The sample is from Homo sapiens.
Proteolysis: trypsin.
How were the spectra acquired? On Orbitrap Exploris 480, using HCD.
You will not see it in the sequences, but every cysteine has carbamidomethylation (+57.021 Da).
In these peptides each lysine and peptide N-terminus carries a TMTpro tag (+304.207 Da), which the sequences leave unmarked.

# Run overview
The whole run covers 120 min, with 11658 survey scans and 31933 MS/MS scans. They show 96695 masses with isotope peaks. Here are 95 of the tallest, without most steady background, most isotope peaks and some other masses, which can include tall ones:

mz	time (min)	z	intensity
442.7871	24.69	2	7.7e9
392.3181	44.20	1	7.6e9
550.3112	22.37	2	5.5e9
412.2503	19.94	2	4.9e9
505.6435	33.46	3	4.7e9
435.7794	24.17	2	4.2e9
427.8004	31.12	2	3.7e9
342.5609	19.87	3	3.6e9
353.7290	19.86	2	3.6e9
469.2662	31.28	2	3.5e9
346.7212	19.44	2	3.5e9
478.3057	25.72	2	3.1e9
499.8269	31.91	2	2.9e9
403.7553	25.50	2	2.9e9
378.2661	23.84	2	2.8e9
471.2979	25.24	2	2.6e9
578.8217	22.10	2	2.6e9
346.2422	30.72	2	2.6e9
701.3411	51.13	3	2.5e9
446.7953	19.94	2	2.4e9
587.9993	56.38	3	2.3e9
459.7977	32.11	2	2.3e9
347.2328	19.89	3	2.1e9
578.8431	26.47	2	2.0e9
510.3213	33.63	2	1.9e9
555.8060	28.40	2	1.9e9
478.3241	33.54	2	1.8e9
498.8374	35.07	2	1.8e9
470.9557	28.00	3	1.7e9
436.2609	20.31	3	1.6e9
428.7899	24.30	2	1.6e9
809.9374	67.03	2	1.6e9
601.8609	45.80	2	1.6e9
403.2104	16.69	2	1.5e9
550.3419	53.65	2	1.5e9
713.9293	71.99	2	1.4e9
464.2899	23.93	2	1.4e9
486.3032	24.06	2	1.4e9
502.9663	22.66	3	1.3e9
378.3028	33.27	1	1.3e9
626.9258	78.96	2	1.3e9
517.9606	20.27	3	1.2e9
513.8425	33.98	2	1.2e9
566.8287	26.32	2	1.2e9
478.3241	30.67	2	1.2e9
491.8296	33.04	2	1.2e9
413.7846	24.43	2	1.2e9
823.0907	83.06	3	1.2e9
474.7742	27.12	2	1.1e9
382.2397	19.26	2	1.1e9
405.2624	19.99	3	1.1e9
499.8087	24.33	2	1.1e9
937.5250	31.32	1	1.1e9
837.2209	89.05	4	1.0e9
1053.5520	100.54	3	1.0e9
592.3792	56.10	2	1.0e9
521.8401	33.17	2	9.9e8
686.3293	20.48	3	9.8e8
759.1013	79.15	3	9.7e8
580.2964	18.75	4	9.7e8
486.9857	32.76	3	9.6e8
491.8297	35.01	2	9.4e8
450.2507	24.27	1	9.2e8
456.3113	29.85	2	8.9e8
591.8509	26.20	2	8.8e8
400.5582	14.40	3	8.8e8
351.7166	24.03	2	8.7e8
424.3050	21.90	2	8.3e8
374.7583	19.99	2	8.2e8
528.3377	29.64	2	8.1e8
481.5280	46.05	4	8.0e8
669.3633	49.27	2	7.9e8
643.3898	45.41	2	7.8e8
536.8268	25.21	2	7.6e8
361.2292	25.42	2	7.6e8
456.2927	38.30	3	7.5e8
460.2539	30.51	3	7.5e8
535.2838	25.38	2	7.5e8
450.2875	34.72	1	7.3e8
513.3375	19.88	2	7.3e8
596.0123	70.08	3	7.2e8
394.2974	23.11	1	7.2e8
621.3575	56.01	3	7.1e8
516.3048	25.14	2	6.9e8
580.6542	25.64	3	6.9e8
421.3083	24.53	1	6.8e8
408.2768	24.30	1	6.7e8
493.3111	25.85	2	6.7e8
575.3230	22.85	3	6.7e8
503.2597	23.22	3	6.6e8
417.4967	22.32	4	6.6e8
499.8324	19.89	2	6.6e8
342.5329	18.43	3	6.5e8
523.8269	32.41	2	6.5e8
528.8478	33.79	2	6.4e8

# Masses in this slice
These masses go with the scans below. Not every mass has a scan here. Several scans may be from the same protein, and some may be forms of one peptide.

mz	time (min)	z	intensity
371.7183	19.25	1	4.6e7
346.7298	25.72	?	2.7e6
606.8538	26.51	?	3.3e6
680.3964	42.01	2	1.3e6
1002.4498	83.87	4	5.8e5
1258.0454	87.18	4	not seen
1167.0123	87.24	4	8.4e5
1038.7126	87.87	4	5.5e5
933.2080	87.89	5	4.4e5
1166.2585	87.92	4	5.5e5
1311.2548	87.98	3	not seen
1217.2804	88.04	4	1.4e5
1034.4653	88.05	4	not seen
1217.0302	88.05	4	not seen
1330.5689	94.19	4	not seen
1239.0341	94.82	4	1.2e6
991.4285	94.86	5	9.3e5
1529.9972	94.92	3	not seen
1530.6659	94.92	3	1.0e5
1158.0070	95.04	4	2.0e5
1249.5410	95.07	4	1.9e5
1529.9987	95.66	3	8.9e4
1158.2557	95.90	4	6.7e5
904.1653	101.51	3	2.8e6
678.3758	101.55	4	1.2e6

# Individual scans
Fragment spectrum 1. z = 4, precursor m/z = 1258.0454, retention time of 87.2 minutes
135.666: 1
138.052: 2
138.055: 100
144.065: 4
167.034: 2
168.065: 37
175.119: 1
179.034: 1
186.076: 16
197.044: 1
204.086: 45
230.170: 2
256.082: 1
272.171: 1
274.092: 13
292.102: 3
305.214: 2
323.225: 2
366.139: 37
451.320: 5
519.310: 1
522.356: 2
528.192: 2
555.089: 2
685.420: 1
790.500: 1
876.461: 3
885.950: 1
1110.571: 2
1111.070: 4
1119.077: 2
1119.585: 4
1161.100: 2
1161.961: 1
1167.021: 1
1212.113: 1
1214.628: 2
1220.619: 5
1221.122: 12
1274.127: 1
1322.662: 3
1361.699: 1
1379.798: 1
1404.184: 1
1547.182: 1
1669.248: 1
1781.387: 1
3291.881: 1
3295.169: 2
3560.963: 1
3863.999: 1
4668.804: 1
Assigned peaks:
451.320 y1
522.356 y2
685.420 y3
1214.628 y8
1361.699 y9
519.310 b2
876.461 b5
138.055 HexNAc fragment
144.065 HexNAc fragment
168.065 HexNAc-2H2O
186.076 HexNAc-H2O
204.086 HexNAc
366.139 HexHexNAc
528.192 Hex2HexNAc
1119.077 Y0++
1220.619 Y1++
305.214 intact tag
1119.585 Y0++ isotope
1221.122 Y1++ isotope
Peptide call: VDLEDFENNTAYAK, glycosylated (about 2791 Da of glycan, composition uncertain), taking the precursor as the M+1 isotope peak 90%
From: Microfibril-associated glycoprotein 4 (MFAP4, P55083)

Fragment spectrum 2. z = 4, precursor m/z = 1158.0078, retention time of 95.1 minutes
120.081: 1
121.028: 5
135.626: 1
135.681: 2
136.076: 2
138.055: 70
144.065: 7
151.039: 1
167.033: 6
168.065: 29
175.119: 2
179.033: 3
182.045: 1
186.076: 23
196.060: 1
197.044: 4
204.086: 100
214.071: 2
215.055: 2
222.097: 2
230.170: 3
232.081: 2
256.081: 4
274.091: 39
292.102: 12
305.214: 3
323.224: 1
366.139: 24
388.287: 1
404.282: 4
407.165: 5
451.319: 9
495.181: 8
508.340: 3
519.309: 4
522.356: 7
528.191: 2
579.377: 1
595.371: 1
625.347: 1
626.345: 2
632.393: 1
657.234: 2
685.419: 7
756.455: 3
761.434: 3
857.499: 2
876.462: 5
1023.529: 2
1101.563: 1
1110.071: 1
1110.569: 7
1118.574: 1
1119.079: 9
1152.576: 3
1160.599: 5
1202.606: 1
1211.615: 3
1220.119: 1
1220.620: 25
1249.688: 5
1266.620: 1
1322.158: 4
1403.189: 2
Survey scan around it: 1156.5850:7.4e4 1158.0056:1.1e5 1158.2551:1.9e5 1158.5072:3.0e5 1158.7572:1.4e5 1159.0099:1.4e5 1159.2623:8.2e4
Assigned peaks:
451.319 y1
522.356 y2
685.419 y3
756.455 y4
857.499 y5
404.282 b1
519.309 b2
632.393 b3
761.434 b4
876.462 b5
1023.529 b6
1152.576 b7
1266.620 b8
138.055 HexNAc fragment
144.065 HexNAc fragment
168.065 HexNAc-2H2O
186.076 HexNAc-H2O
204.086 HexNAc
274.091 NeuAc-H2O
292.102 NeuAc
366.139 HexHexNAc
528.191 Hex2HexNAc
657.234 HexHexNAcNeuAc
1119.079 Y0++
1220.620 Y1++
1322.158 Y2++
1403.189 Y3++
120.081 imm. F
136.076 imm. Y
305.214 intact tag
Peptide call: VDLEDFENNTAYAK carrying about 2392 Da of N-glycan of unsettled composition 90%
From: Microfibril-associated glycoprotein 4 (MFAP4, P55083)

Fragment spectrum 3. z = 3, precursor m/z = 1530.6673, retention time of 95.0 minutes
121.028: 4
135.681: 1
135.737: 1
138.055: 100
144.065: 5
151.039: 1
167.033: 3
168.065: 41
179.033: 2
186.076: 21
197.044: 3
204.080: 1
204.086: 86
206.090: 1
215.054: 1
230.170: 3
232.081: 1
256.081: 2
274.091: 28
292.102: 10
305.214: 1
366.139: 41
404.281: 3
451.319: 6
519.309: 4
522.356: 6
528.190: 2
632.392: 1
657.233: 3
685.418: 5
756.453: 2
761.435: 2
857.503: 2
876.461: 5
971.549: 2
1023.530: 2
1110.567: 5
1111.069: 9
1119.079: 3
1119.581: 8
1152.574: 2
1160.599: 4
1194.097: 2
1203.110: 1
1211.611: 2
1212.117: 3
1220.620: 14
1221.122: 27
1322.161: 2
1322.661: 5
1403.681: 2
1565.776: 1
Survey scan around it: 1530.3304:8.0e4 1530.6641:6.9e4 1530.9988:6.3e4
Assigned peaks:
451.319 y1
522.356 y2
685.418 y3
756.453 y4
857.503 y5
971.549 y6
404.281 b1
519.309 b2
632.392 b3
761.435 b4
876.461 b5
1023.530 b6
1152.574 b7
138.055 HexNAc fragment
144.065 HexNAc fragment
168.065 HexNAc-2H2O
186.076 HexNAc-H2O
204.086 HexNAc
366.139 HexHexNAc
528.190 Hex2HexNAc
1119.079 Y0++
1220.620 Y1++
1322.161 Y2++
305.214 intact tag
1221.122 Y1++ isotope
1322.661 Y2++ isotope
Peptide call: VDLEDFENNTAYAK with an N-glycan of about 2353 Da, composition not settled 90%
From: Microfibril-associated glycoprotein 4 (MFAP4, P55083)

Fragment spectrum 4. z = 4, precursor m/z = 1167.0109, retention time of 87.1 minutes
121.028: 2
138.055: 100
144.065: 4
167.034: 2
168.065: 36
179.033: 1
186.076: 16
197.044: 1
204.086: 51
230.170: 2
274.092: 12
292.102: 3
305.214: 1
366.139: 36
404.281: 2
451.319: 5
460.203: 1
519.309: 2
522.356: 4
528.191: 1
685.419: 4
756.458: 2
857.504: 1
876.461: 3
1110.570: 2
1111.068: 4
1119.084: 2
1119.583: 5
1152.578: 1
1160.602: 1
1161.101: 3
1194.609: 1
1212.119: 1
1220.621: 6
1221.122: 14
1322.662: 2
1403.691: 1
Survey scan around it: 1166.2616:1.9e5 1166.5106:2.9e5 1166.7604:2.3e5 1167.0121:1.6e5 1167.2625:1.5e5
Assigned peaks:
451.319 y1
522.356 y2
685.419 y3
756.458 y4
857.504 y5
404.281 b1
519.309 b2
876.461 b5
1152.578 b7
138.055 HexNAc fragment
144.065 HexNAc fragment
168.065 HexNAc-2H2O
186.076 HexNAc-H2O
204.086 HexNAc
366.139 HexHexNAc
528.191 Hex2HexNAc
1119.084 Y0++
1220.621 Y1++
305.214 intact tag
1221.122 Y1++ isotope
Peptide call: VDLEDFENNTAYAK carrying about 2426 Da of N-glycan of unsettled composition, taking the precursor as the M+2 isotope peak 90%
From: Microfibril-associated glycoprotein 4 (MFAP4, P55083)

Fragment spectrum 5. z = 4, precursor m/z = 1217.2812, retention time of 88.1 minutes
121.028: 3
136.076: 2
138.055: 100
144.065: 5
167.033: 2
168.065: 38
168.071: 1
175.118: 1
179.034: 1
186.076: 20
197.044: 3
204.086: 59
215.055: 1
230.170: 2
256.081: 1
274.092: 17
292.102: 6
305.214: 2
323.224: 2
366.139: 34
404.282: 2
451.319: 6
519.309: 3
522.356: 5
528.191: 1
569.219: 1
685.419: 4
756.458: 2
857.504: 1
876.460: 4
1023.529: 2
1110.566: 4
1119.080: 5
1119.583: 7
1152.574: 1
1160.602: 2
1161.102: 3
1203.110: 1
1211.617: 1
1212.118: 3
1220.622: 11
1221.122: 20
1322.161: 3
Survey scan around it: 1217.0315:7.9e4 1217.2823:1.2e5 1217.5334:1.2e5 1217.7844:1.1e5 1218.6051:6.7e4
Assigned peaks:
451.319 y1
522.356 y2
685.419 y3
756.458 y4
857.504 y5
404.282 b1
519.309 b2
876.460 b5
1023.529 b6
1152.574 b7
138.055 HexNAc fragment
144.065 HexNAc fragment
168.065 HexNAc-2H2O
186.076 HexNAc-H2O
204.086 HexNAc
366.139 HexHexNAc
528.191 Hex2HexNAc
1119.080 Y0++
1220.622 Y1++
1322.161 Y2++
136.076 imm. Y
305.214 intact tag
1119.583 Y0++ isotope
1221.122 Y1++ isotope
Peptide call: VDLEDFENNTAYAK with an N-glycan of about 2629 Da, composition not settled 90%
From: Microfibril-associated glycoprotein 4 (MFAP4, P55083)

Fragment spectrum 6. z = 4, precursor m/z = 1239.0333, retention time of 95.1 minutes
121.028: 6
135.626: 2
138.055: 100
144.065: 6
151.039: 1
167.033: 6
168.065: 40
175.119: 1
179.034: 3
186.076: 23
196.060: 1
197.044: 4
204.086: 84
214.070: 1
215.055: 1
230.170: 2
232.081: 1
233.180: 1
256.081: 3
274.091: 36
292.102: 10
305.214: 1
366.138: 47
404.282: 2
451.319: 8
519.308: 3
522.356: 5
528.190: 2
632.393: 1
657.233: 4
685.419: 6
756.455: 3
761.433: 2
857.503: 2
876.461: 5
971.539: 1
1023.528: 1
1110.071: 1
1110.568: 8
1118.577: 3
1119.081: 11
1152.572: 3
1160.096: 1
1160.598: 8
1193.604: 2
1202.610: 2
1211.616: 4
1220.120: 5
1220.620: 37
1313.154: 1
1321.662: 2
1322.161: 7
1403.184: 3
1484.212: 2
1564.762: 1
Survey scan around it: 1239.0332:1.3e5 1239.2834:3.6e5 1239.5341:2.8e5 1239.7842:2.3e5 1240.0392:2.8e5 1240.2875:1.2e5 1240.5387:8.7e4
Assigned peaks:
451.319 y1
522.356 y2
685.419 y3
756.455 y4
857.503 y5
971.539 y6
404.282 b1
519.308 b2
632.393 b3
761.433 b4
876.461 b5
1023.528 b6
1152.572 b7
138.055 HexNAc fragment
144.065 HexNAc fragment
168.065 HexNAc-2H2O
186.076 HexNAc-H2O
204.086 HexNAc
274.091 NeuAc-H2O
292.102 NeuAc
366.138 HexHexNAc
528.190 Hex2HexNAc
657.233 HexHexNAcNeuAc
1119.081 Y0++
1220.620 Y1++
1322.161 Y2++
1403.184 Y3++
1484.212 Y4++
305.214 intact tag
Peptide call: VDLEDFENNTAYAK, glycosylated (about 2716 Da of glycan, composition uncertain) 90%
From: Microfibril-associated glycoprotein 4 (MFAP4, P55083)

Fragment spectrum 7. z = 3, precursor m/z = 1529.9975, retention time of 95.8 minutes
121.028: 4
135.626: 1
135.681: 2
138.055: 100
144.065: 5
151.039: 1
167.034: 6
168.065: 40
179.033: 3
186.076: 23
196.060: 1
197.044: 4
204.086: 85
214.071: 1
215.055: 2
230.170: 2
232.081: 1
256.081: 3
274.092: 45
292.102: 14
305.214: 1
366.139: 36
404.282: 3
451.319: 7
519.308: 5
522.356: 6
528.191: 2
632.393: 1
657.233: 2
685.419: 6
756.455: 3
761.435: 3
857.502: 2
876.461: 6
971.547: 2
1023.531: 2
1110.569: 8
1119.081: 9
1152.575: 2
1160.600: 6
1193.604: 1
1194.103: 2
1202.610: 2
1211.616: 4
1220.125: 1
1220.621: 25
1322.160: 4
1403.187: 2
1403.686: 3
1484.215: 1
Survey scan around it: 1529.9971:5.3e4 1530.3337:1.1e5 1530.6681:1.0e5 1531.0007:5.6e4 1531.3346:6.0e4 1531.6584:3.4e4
Assigned peaks:
451.319 y1
522.356 y2
685.419 y3
756.455 y4
857.502 y5
971.547 y6
404.282 b1
519.308 b2
632.393 b3
761.435 b4
876.461 b5
1023.531 b6
1152.575 b7
138.055 HexNAc fragment
144.065 HexNAc fragment
168.065 HexNAc-2H2O
186.076 HexNAc-H2O
204.086 HexNAc
366.139 HexHexNAc
528.191 Hex2HexNAc
1119.081 Y0++
1220.621 Y1++
1322.160 Y2++
1403.187 Y3++
1484.215 Y4++
305.214 intact tag
1403.686 Y3++ isotope
Peptide call: VDLEDFENNTAYAK, glycosylated (about 2351 Da of glycan, composition uncertain) 90%
From: Microfibril-associated glycoprotein 4 (MFAP4, P55083)

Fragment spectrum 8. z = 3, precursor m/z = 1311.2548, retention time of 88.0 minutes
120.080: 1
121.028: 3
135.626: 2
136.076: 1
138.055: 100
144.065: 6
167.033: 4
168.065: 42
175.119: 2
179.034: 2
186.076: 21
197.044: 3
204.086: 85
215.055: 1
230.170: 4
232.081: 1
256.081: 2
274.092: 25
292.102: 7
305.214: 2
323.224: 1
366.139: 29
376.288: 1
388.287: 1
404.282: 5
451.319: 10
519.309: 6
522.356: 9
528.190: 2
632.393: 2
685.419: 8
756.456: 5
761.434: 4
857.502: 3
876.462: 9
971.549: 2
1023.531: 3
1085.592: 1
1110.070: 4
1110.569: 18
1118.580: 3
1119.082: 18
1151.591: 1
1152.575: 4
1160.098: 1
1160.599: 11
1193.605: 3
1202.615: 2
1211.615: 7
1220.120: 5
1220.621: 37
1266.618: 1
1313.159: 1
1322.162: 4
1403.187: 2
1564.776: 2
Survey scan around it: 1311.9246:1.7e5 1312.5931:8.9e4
Assigned peaks:
451.319 y1
522.356 y2
685.419 y3
756.456 y4
857.502 y5
971.549 y6
1085.592 y7
404.282 b1
519.309 b2
632.393 b3
761.434 b4
876.462 b5
1023.531 b6
1152.575 b7
1266.618 b8
376.288 a1
138.055 HexNAc fragment
144.065 HexNAc fragment
168.065 HexNAc-2H2O
186.076 HexNAc-H2O
204.086 HexNAc
274.092 NeuAc-H2O
292.102 NeuAc
366.139 HexHexNAc
528.190 Hex2HexNAc
1119.082 Y0++
1220.621 Y1++
1322.162 Y2++
1403.187 Y3++
120.080 imm. F
136.076 imm. Y
305.214 intact tag
Peptide call: VDLEDFENNTAYAK carrying about 1695 Da of N-glycan of unsettled composition 90%
From: Microfibril-associated glycoprotein 4 (MFAP4, P55083)

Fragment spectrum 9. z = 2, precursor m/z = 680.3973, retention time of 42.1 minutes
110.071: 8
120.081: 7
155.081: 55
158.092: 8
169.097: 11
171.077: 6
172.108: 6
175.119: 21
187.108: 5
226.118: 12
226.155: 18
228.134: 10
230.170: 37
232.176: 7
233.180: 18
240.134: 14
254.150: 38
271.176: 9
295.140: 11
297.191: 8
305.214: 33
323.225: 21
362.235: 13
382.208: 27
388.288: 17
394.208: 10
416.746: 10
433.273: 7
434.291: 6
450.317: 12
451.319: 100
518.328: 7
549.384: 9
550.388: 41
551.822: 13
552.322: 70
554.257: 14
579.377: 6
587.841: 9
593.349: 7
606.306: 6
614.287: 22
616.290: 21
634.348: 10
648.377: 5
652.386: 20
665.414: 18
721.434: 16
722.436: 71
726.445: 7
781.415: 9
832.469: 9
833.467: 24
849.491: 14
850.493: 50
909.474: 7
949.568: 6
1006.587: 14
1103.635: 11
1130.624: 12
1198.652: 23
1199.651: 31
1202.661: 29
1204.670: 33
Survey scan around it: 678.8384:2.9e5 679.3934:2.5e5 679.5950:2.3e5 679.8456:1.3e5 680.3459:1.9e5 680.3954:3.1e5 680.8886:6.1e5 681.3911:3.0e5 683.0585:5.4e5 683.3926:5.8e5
Assigned peaks:
451.319 y1
579.377 y2
726.445 y3
362.235 b1
433.273 b2
634.348 b5
781.415 b6
909.474 b7
434.291 y1-NH3
120.081 imm. F
305.214 intact tag
Peptide call: GAGGSFQK 70%
From: Secretory carrier-associated membrane protein 4 (SCAMP4, Q969E2), if the peptide is right

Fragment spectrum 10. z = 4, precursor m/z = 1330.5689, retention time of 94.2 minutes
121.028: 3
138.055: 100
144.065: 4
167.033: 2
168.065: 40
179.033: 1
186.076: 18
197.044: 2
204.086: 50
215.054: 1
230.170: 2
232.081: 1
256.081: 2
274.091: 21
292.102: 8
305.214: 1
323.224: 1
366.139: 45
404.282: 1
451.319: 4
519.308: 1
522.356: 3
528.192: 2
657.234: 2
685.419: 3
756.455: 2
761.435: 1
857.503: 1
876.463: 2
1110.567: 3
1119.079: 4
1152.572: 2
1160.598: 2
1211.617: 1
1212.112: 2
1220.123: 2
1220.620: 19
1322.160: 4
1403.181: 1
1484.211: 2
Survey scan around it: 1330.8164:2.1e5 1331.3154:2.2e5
Assigned peaks:
451.319 y1
522.356 y2
685.419 y3
756.455 y4
857.503 y5
404.282 b1
519.308 b2
761.435 b4
876.463 b5
1152.572 b7
138.055 HexNAc fragment
144.065 HexNAc fragment
168.065 HexNAc-2H2O
186.076 HexNAc-H2O
204.086 HexNAc
274.091 NeuAc-H2O
292.102 NeuAc
366.139 HexHexNAc
528.192 Hex2HexNAc
657.234 HexHexNAcNeuAc
1119.079 Y0++
1220.620 Y1++
1322.160 Y2++
1403.181 Y3++
1484.211 Y4++
305.214 intact tag
Peptide call: VDLEDFENNTAYAK carrying about 3082 Da of N-glycan of unsettled composition 90%
From: Microfibril-associated glycoprotein 4 (MFAP4, P55083)

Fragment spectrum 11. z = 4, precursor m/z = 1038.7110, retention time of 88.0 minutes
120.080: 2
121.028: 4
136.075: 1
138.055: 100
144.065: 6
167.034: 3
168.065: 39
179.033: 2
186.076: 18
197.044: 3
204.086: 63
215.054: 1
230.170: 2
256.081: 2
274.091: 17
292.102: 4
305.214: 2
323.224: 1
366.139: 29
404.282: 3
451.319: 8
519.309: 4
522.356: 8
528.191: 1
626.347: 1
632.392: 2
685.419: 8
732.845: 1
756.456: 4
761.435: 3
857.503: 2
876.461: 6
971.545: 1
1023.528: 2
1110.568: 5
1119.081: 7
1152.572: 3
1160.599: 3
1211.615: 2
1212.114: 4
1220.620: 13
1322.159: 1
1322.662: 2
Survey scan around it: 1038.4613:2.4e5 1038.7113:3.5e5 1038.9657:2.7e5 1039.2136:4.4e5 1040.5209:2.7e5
Assigned peaks:
451.319 y1
522.356 y2
685.419 y3
756.456 y4
857.503 y5
971.545 y6
404.282 b1
519.309 b2
632.392 b3
761.435 b4
876.461 b5
1023.528 b6
1152.572 b7
138.055 HexNAc fragment
144.065 HexNAc fragment
168.065 HexNAc-2H2O
186.076 HexNAc-H2O
204.086 HexNAc
274.091 NeuAc-H2O
292.102 NeuAc
366.139 HexHexNAc
528.191 Hex2HexNAc
1119.081 Y0++
1220.620 Y1++
1322.159 Y2++
120.080 imm. F
136.075 imm. Y
305.214 intact tag
1322.662 Y2++ isotope
Peptide call: VDLEDFEN[+1913.6770]NTAYAK at M+1 90%
From: Microfibril-associated glycoprotein 4 (MFAP4, P55083)

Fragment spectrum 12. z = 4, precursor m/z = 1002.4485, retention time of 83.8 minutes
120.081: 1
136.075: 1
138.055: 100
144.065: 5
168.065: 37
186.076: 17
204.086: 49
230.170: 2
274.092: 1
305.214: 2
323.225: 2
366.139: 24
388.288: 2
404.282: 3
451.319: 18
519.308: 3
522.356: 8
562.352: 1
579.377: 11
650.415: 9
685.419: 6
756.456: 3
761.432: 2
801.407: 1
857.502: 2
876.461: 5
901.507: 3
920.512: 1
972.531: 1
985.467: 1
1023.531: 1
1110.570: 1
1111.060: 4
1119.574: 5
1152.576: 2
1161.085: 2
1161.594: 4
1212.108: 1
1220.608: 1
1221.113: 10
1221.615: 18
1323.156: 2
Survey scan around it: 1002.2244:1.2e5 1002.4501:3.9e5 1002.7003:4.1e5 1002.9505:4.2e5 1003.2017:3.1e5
Assigned peaks: no ion series assigned
Peptide call: none found

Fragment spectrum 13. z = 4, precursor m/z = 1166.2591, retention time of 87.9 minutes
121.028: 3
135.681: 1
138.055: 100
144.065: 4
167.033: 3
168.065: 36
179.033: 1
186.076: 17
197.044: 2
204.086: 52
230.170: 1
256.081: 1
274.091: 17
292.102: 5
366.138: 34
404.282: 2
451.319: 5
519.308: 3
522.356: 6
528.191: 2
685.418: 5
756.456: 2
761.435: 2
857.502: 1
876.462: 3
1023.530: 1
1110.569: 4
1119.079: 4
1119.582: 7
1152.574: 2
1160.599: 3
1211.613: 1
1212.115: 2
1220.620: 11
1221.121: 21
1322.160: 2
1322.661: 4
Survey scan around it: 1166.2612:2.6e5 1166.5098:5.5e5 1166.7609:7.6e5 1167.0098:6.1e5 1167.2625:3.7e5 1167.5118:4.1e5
Assigned peaks:
451.319 y1
522.356 y2
685.418 y3
756.456 y4
857.502 y5
404.282 b1
519.308 b2
761.435 b4
876.462 b5
1023.530 b6
1152.574 b7
138.055 HexNAc fragment
144.065 HexNAc fragment
168.065 HexNAc-2H2O
186.076 HexNAc-H2O
204.086 HexNAc
274.091 NeuAc-H2O
292.102 NeuAc
366.138 HexHexNAc
528.191 Hex2HexNAc
1119.079 Y0++
1220.620 Y1++
1322.160 Y2++
1119.582 Y0++ isotope
1221.121 Y1++ isotope
1322.661 Y2++ isotope
Peptide call: VDLEDFENNTAYAK plus an N-glycan near 2425 Da; its composition is open 90%
From: Microfibril-associated glycoprotein 4 (MFAP4, P55083)

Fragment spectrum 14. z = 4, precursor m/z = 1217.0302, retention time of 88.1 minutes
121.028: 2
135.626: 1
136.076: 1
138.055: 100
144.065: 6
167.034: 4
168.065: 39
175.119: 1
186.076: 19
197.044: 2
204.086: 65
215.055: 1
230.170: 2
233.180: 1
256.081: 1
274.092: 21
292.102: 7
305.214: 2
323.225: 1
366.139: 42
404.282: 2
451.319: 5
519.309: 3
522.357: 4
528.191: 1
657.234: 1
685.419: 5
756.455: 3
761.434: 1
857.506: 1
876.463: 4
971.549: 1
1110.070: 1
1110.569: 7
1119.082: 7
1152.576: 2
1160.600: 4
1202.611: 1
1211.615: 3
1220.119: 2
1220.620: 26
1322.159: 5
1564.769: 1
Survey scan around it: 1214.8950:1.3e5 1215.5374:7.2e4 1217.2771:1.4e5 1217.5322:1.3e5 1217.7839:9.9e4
Assigned peaks:
451.319 y1
522.357 y2
685.419 y3
756.455 y4
857.506 y5
971.549 y6
404.282 b1
519.309 b2
761.434 b4
876.463 b5
1152.576 b7
138.055 HexNAc fragment
144.065 HexNAc fragment
168.065 HexNAc-2H2O
186.076 HexNAc-H2O
204.086 HexNAc
274.092 NeuAc-H2O
292.102 NeuAc
366.139 HexHexNAc
528.191 Hex2HexNAc
657.234 HexHexNAcNeuAc
1119.082 Y0++
1220.620 Y1++
1322.159 Y2++
136.076 imm. Y
305.214 intact tag
Peptide call: VDLEDFENNTAYAK plus an N-glycan near 2628 Da; its composition is open 90%
From: Microfibril-associated glycoprotein 4 (MFAP4, P55083)

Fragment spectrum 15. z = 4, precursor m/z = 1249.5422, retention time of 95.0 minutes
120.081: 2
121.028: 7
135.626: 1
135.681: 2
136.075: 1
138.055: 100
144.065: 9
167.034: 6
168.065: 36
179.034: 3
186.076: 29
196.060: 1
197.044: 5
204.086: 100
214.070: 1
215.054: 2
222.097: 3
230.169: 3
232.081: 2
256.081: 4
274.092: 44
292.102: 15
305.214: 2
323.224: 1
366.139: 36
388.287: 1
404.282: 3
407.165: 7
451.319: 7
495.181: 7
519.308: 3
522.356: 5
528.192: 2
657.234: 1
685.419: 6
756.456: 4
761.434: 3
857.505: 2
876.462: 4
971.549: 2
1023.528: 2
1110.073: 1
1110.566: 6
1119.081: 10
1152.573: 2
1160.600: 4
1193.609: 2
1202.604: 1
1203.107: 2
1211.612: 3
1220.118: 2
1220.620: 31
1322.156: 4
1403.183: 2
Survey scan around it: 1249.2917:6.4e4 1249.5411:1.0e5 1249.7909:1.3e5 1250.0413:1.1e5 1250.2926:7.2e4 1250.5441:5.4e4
Assigned peaks:
451.319 y1
522.356 y2
685.419 y3
756.456 y4
857.505 y5
971.549 y6
404.282 b1
519.308 b2
761.434 b4
876.462 b5
1023.528 b6
1152.573 b7
138.055 HexNAc fragment
144.065 HexNAc fragment
168.065 HexNAc-2H2O
186.076 HexNAc-H2O
204.086 HexNAc
274.092 NeuAc-H2O
292.102 NeuAc
366.139 HexHexNAc
528.192 Hex2HexNAc
657.234 HexHexNAcNeuAc
1119.081 Y0++
1220.620 Y1++
1322.156 Y2++
1403.183 Y3++
120.081 imm. F
136.075 imm. Y
305.214 intact tag
Peptide call: VDLEDFENNTAYAK carrying about 2758 Da of N-glycan of unsettled composition 90%
From: Microfibril-associated glycoprotein 4 (MFAP4, P55083)

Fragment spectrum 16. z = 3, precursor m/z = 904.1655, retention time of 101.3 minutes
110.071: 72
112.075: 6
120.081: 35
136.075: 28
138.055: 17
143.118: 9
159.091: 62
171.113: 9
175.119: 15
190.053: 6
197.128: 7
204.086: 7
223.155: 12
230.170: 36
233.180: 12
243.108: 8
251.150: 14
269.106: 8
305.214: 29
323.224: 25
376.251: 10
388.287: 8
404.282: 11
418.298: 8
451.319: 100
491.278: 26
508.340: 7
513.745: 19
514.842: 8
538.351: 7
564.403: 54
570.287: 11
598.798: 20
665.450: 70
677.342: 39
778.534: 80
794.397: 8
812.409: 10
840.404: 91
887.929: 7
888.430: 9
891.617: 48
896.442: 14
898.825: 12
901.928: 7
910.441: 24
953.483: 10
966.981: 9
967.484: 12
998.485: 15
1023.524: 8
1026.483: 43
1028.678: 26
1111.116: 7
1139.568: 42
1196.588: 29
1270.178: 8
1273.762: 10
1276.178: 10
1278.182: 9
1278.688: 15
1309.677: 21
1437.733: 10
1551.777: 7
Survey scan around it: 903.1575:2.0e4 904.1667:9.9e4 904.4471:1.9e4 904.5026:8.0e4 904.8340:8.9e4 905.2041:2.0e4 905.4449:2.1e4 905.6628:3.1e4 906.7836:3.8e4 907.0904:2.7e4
Assigned peaks:
451.319 y1
564.403 y2
665.450 y3
778.534 y4
891.617 y5
1028.678 y6
514.842 y6++
1273.762 y8
376.251 b1
491.278 b2
677.342 b4
840.404 b5
1026.483 b6
1139.568 b7
1196.588 b8
1309.677 b9
1437.733 b10
1551.777 b11
910.441 b13++
966.981 b14++
1023.524 b15++
901.928 b13-NH3++
812.409 a5
998.485 a6
143.118 LG-CO internal
171.113 LG internal
223.155 HL-CO internal
243.108 QN internal
251.150 HL internal
269.106 MH internal
110.071 imm. H
136.075 imm. Y
159.091 imm. W
305.214 intact tag
967.484 b14++ isotope
Peptide call: ADGEYWLGLQNMHLLTLK 99%
From: Microfibril-associated glycoprotein 4 (MFAP4, P55083)

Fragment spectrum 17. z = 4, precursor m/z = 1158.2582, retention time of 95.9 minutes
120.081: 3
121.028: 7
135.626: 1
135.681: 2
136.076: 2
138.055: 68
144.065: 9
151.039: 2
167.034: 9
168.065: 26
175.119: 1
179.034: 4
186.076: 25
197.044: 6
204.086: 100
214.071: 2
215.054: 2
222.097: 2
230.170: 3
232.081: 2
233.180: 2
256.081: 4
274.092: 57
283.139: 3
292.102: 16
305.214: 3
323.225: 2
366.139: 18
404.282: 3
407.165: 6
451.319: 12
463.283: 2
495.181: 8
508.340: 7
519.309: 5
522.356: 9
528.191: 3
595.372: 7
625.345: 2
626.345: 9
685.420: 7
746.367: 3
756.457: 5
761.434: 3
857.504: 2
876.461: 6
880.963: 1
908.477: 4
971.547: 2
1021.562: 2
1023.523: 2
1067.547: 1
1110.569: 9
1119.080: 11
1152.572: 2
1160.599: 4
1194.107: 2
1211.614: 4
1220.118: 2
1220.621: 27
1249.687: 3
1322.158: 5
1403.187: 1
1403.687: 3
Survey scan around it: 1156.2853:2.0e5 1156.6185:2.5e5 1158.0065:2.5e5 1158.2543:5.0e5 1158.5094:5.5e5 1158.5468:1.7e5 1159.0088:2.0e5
Assigned peaks:
451.319 y1
522.356 y2
685.420 y3
756.457 y4
857.504 y5
971.547 y6
404.282 b1
519.309 b2
761.434 b4
876.461 b5
1023.523 b6
1152.572 b7
138.055 HexNAc fragment
144.065 HexNAc fragment
168.065 HexNAc-2H2O
186.076 HexNAc-H2O
204.086 HexNAc
274.092 NeuAc-H2O
292.102 NeuAc
366.139 HexHexNAc
528.191 Hex2HexNAc
1119.080 Y0++
1220.621 Y1++
1322.158 Y2++
1403.187 Y3++
120.081 imm. F
136.076 imm. Y
305.214 intact tag
1403.687 Y3++ isotope
Peptide call: VDLEDFENNTAYAK with an N-glycan of about 2393 Da, composition not settled 90%
From: Microfibril-associated glycoprotein 4 (MFAP4, P55083)

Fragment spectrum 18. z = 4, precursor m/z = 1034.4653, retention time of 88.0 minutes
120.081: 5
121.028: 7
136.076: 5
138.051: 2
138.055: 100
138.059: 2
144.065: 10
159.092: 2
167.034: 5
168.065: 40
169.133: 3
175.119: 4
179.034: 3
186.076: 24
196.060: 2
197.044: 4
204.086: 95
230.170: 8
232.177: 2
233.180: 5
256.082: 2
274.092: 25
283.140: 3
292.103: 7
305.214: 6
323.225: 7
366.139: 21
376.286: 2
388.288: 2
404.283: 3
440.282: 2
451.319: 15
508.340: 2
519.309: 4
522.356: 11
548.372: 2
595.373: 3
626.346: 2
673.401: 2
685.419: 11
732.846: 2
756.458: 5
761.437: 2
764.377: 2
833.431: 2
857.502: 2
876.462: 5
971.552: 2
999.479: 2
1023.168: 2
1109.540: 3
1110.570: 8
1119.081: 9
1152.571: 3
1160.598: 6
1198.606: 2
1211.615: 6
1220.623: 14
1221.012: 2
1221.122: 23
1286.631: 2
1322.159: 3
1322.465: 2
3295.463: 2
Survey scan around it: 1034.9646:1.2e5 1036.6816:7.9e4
Assigned peaks:
451.319 y1
522.356 y2
685.419 y3
756.458 y4
857.502 y5
971.552 y6
404.283 b1
519.309 b2
761.437 b4
876.462 b5
1152.571 b7
376.286 a1
138.055 HexNAc fragment
144.065 HexNAc fragment
168.065 HexNAc-2H2O
186.076 HexNAc-H2O
204.086 HexNAc
274.092 NeuAc-H2O
292.103 NeuAc
366.139 HexHexNAc
1119.081 Y0++
1220.623 Y1++
1322.159 Y2++
120.081 imm. F
136.076 imm. Y
305.214 intact tag
1221.122 Y1++ isotope
Peptide call: VDLEDFENNTAYAK carrying about 1898 Da of N-glycan of unsettled composition 90%
From: Microfibril-associated glycoprotein 4 (MFAP4, P55083)

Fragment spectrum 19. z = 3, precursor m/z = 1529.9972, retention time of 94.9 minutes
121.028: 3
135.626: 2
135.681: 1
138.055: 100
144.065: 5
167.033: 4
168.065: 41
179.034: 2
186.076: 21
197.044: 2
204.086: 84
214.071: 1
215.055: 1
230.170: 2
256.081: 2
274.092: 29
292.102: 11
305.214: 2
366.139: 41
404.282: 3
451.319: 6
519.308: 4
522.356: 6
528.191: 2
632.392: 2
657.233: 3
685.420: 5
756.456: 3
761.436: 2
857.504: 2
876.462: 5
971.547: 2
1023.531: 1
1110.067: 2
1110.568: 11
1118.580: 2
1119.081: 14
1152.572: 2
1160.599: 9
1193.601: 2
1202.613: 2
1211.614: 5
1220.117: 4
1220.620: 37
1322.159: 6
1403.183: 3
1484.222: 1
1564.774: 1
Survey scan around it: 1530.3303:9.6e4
Assigned peaks:
451.319 y1
522.356 y2
685.420 y3
756.456 y4
857.504 y5
971.547 y6
404.282 b1
519.308 b2
632.392 b3
761.436 b4
876.462 b5
1023.531 b6
1152.572 b7
138.055 HexNAc fragment
144.065 HexNAc fragment
168.065 HexNAc-2H2O
186.076 HexNAc-H2O
204.086 HexNAc
366.139 HexHexNAc
528.191 Hex2HexNAc
1119.081 Y0++
1220.620 Y1++
1322.159 Y2++
1403.183 Y3++
1484.222 Y4++
305.214 intact tag
Peptide call: VDLEDFENNTAYAK with an N-glycan of about 2351 Da, composition not settled 90%
From: Microfibril-associated glycoprotein 4 (MFAP4, P55083)

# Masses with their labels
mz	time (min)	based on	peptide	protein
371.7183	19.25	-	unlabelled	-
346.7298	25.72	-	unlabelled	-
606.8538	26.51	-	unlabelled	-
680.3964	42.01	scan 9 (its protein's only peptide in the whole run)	GAGGSFQK (uncertain)	SCAMP4, if the peptide is right (rests on one peptide)
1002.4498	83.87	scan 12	unlabelled	-
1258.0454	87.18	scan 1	VDLEDFENNTAYAK carrying about 2791 Da of N-glycan of unsettled composition, taking the precursor as the M+1 isotope peak	MFAP4
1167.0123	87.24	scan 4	VDLEDFENNTAYAK, glycosylated (about 2426 Da of glycan, composition uncertain), taking the precursor as the M+2 isotope peak	MFAP4
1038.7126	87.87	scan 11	VDLEDFEN[+1913.6770]NTAYAK at M+1	MFAP4
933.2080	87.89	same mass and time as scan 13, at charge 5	VDLEDFENNTAYAK carrying about 2425 Da of N-glycan of unsettled composition	MFAP4
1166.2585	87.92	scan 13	VDLEDFENNTAYAK carrying about 2425 Da of N-glycan of unsettled composition	MFAP4
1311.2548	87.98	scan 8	VDLEDFENNTAYAK with an N-glycan of about 1695 Da, composition not settled	MFAP4
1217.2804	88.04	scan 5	VDLEDFENNTAYAK carrying about 2629 Da of N-glycan of unsettled composition	MFAP4
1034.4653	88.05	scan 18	VDLEDFENNTAYAK with an N-glycan of about 1898 Da, composition not settled	MFAP4
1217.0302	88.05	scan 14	VDLEDFENNTAYAK carrying about 2628 Da of N-glycan of unsettled composition	MFAP4
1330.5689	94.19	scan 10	VDLEDFENNTAYAK, glycosylated (about 3082 Da of glycan, composition uncertain)	MFAP4
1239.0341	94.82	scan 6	VDLEDFENNTAYAK carrying about 2716 Da of N-glycan of unsettled composition	MFAP4
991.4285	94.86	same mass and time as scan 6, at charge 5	VDLEDFENNTAYAK with an N-glycan of about 2716 Da, composition not settled	MFAP4
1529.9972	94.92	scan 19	VDLEDFENNTAYAK, glycosylated (about 2351 Da of glycan, composition uncertain)	MFAP4
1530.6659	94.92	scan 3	VDLEDFENNTAYAK, glycosylated (about 2353 Da of glycan, composition uncertain)	MFAP4
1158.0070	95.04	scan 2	VDLEDFENNTAYAK plus an N-glycan near 2392 Da; its composition is open	MFAP4
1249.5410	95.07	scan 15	VDLEDFENNTAYAK plus an N-glycan near 2758 Da; its composition is open	MFAP4
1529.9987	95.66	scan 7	VDLEDFENNTAYAK, glycosylated (about 2351 Da of glycan, composition uncertain)	MFAP4
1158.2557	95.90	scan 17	VDLEDFENNTAYAK, glycosylated (about 2393 Da of glycan, composition uncertain)	MFAP4
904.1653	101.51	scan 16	ADGEYWLGLQNMHLLTLK	MFAP4
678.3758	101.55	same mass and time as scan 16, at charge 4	ADGEYWLGLQNMHLLTLK	MFAP4

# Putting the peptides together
- Scans 1, 2, 3, 4, 5, 6, 7, 8, 10, 11, 13, 14, 15, 16, 17, 18 and 19: 2 peptides of Microfibril-associated glycoprotein 4 (MFAP4, P55083). These scans cover residues 106-123 and 130-143 of its 255 residues.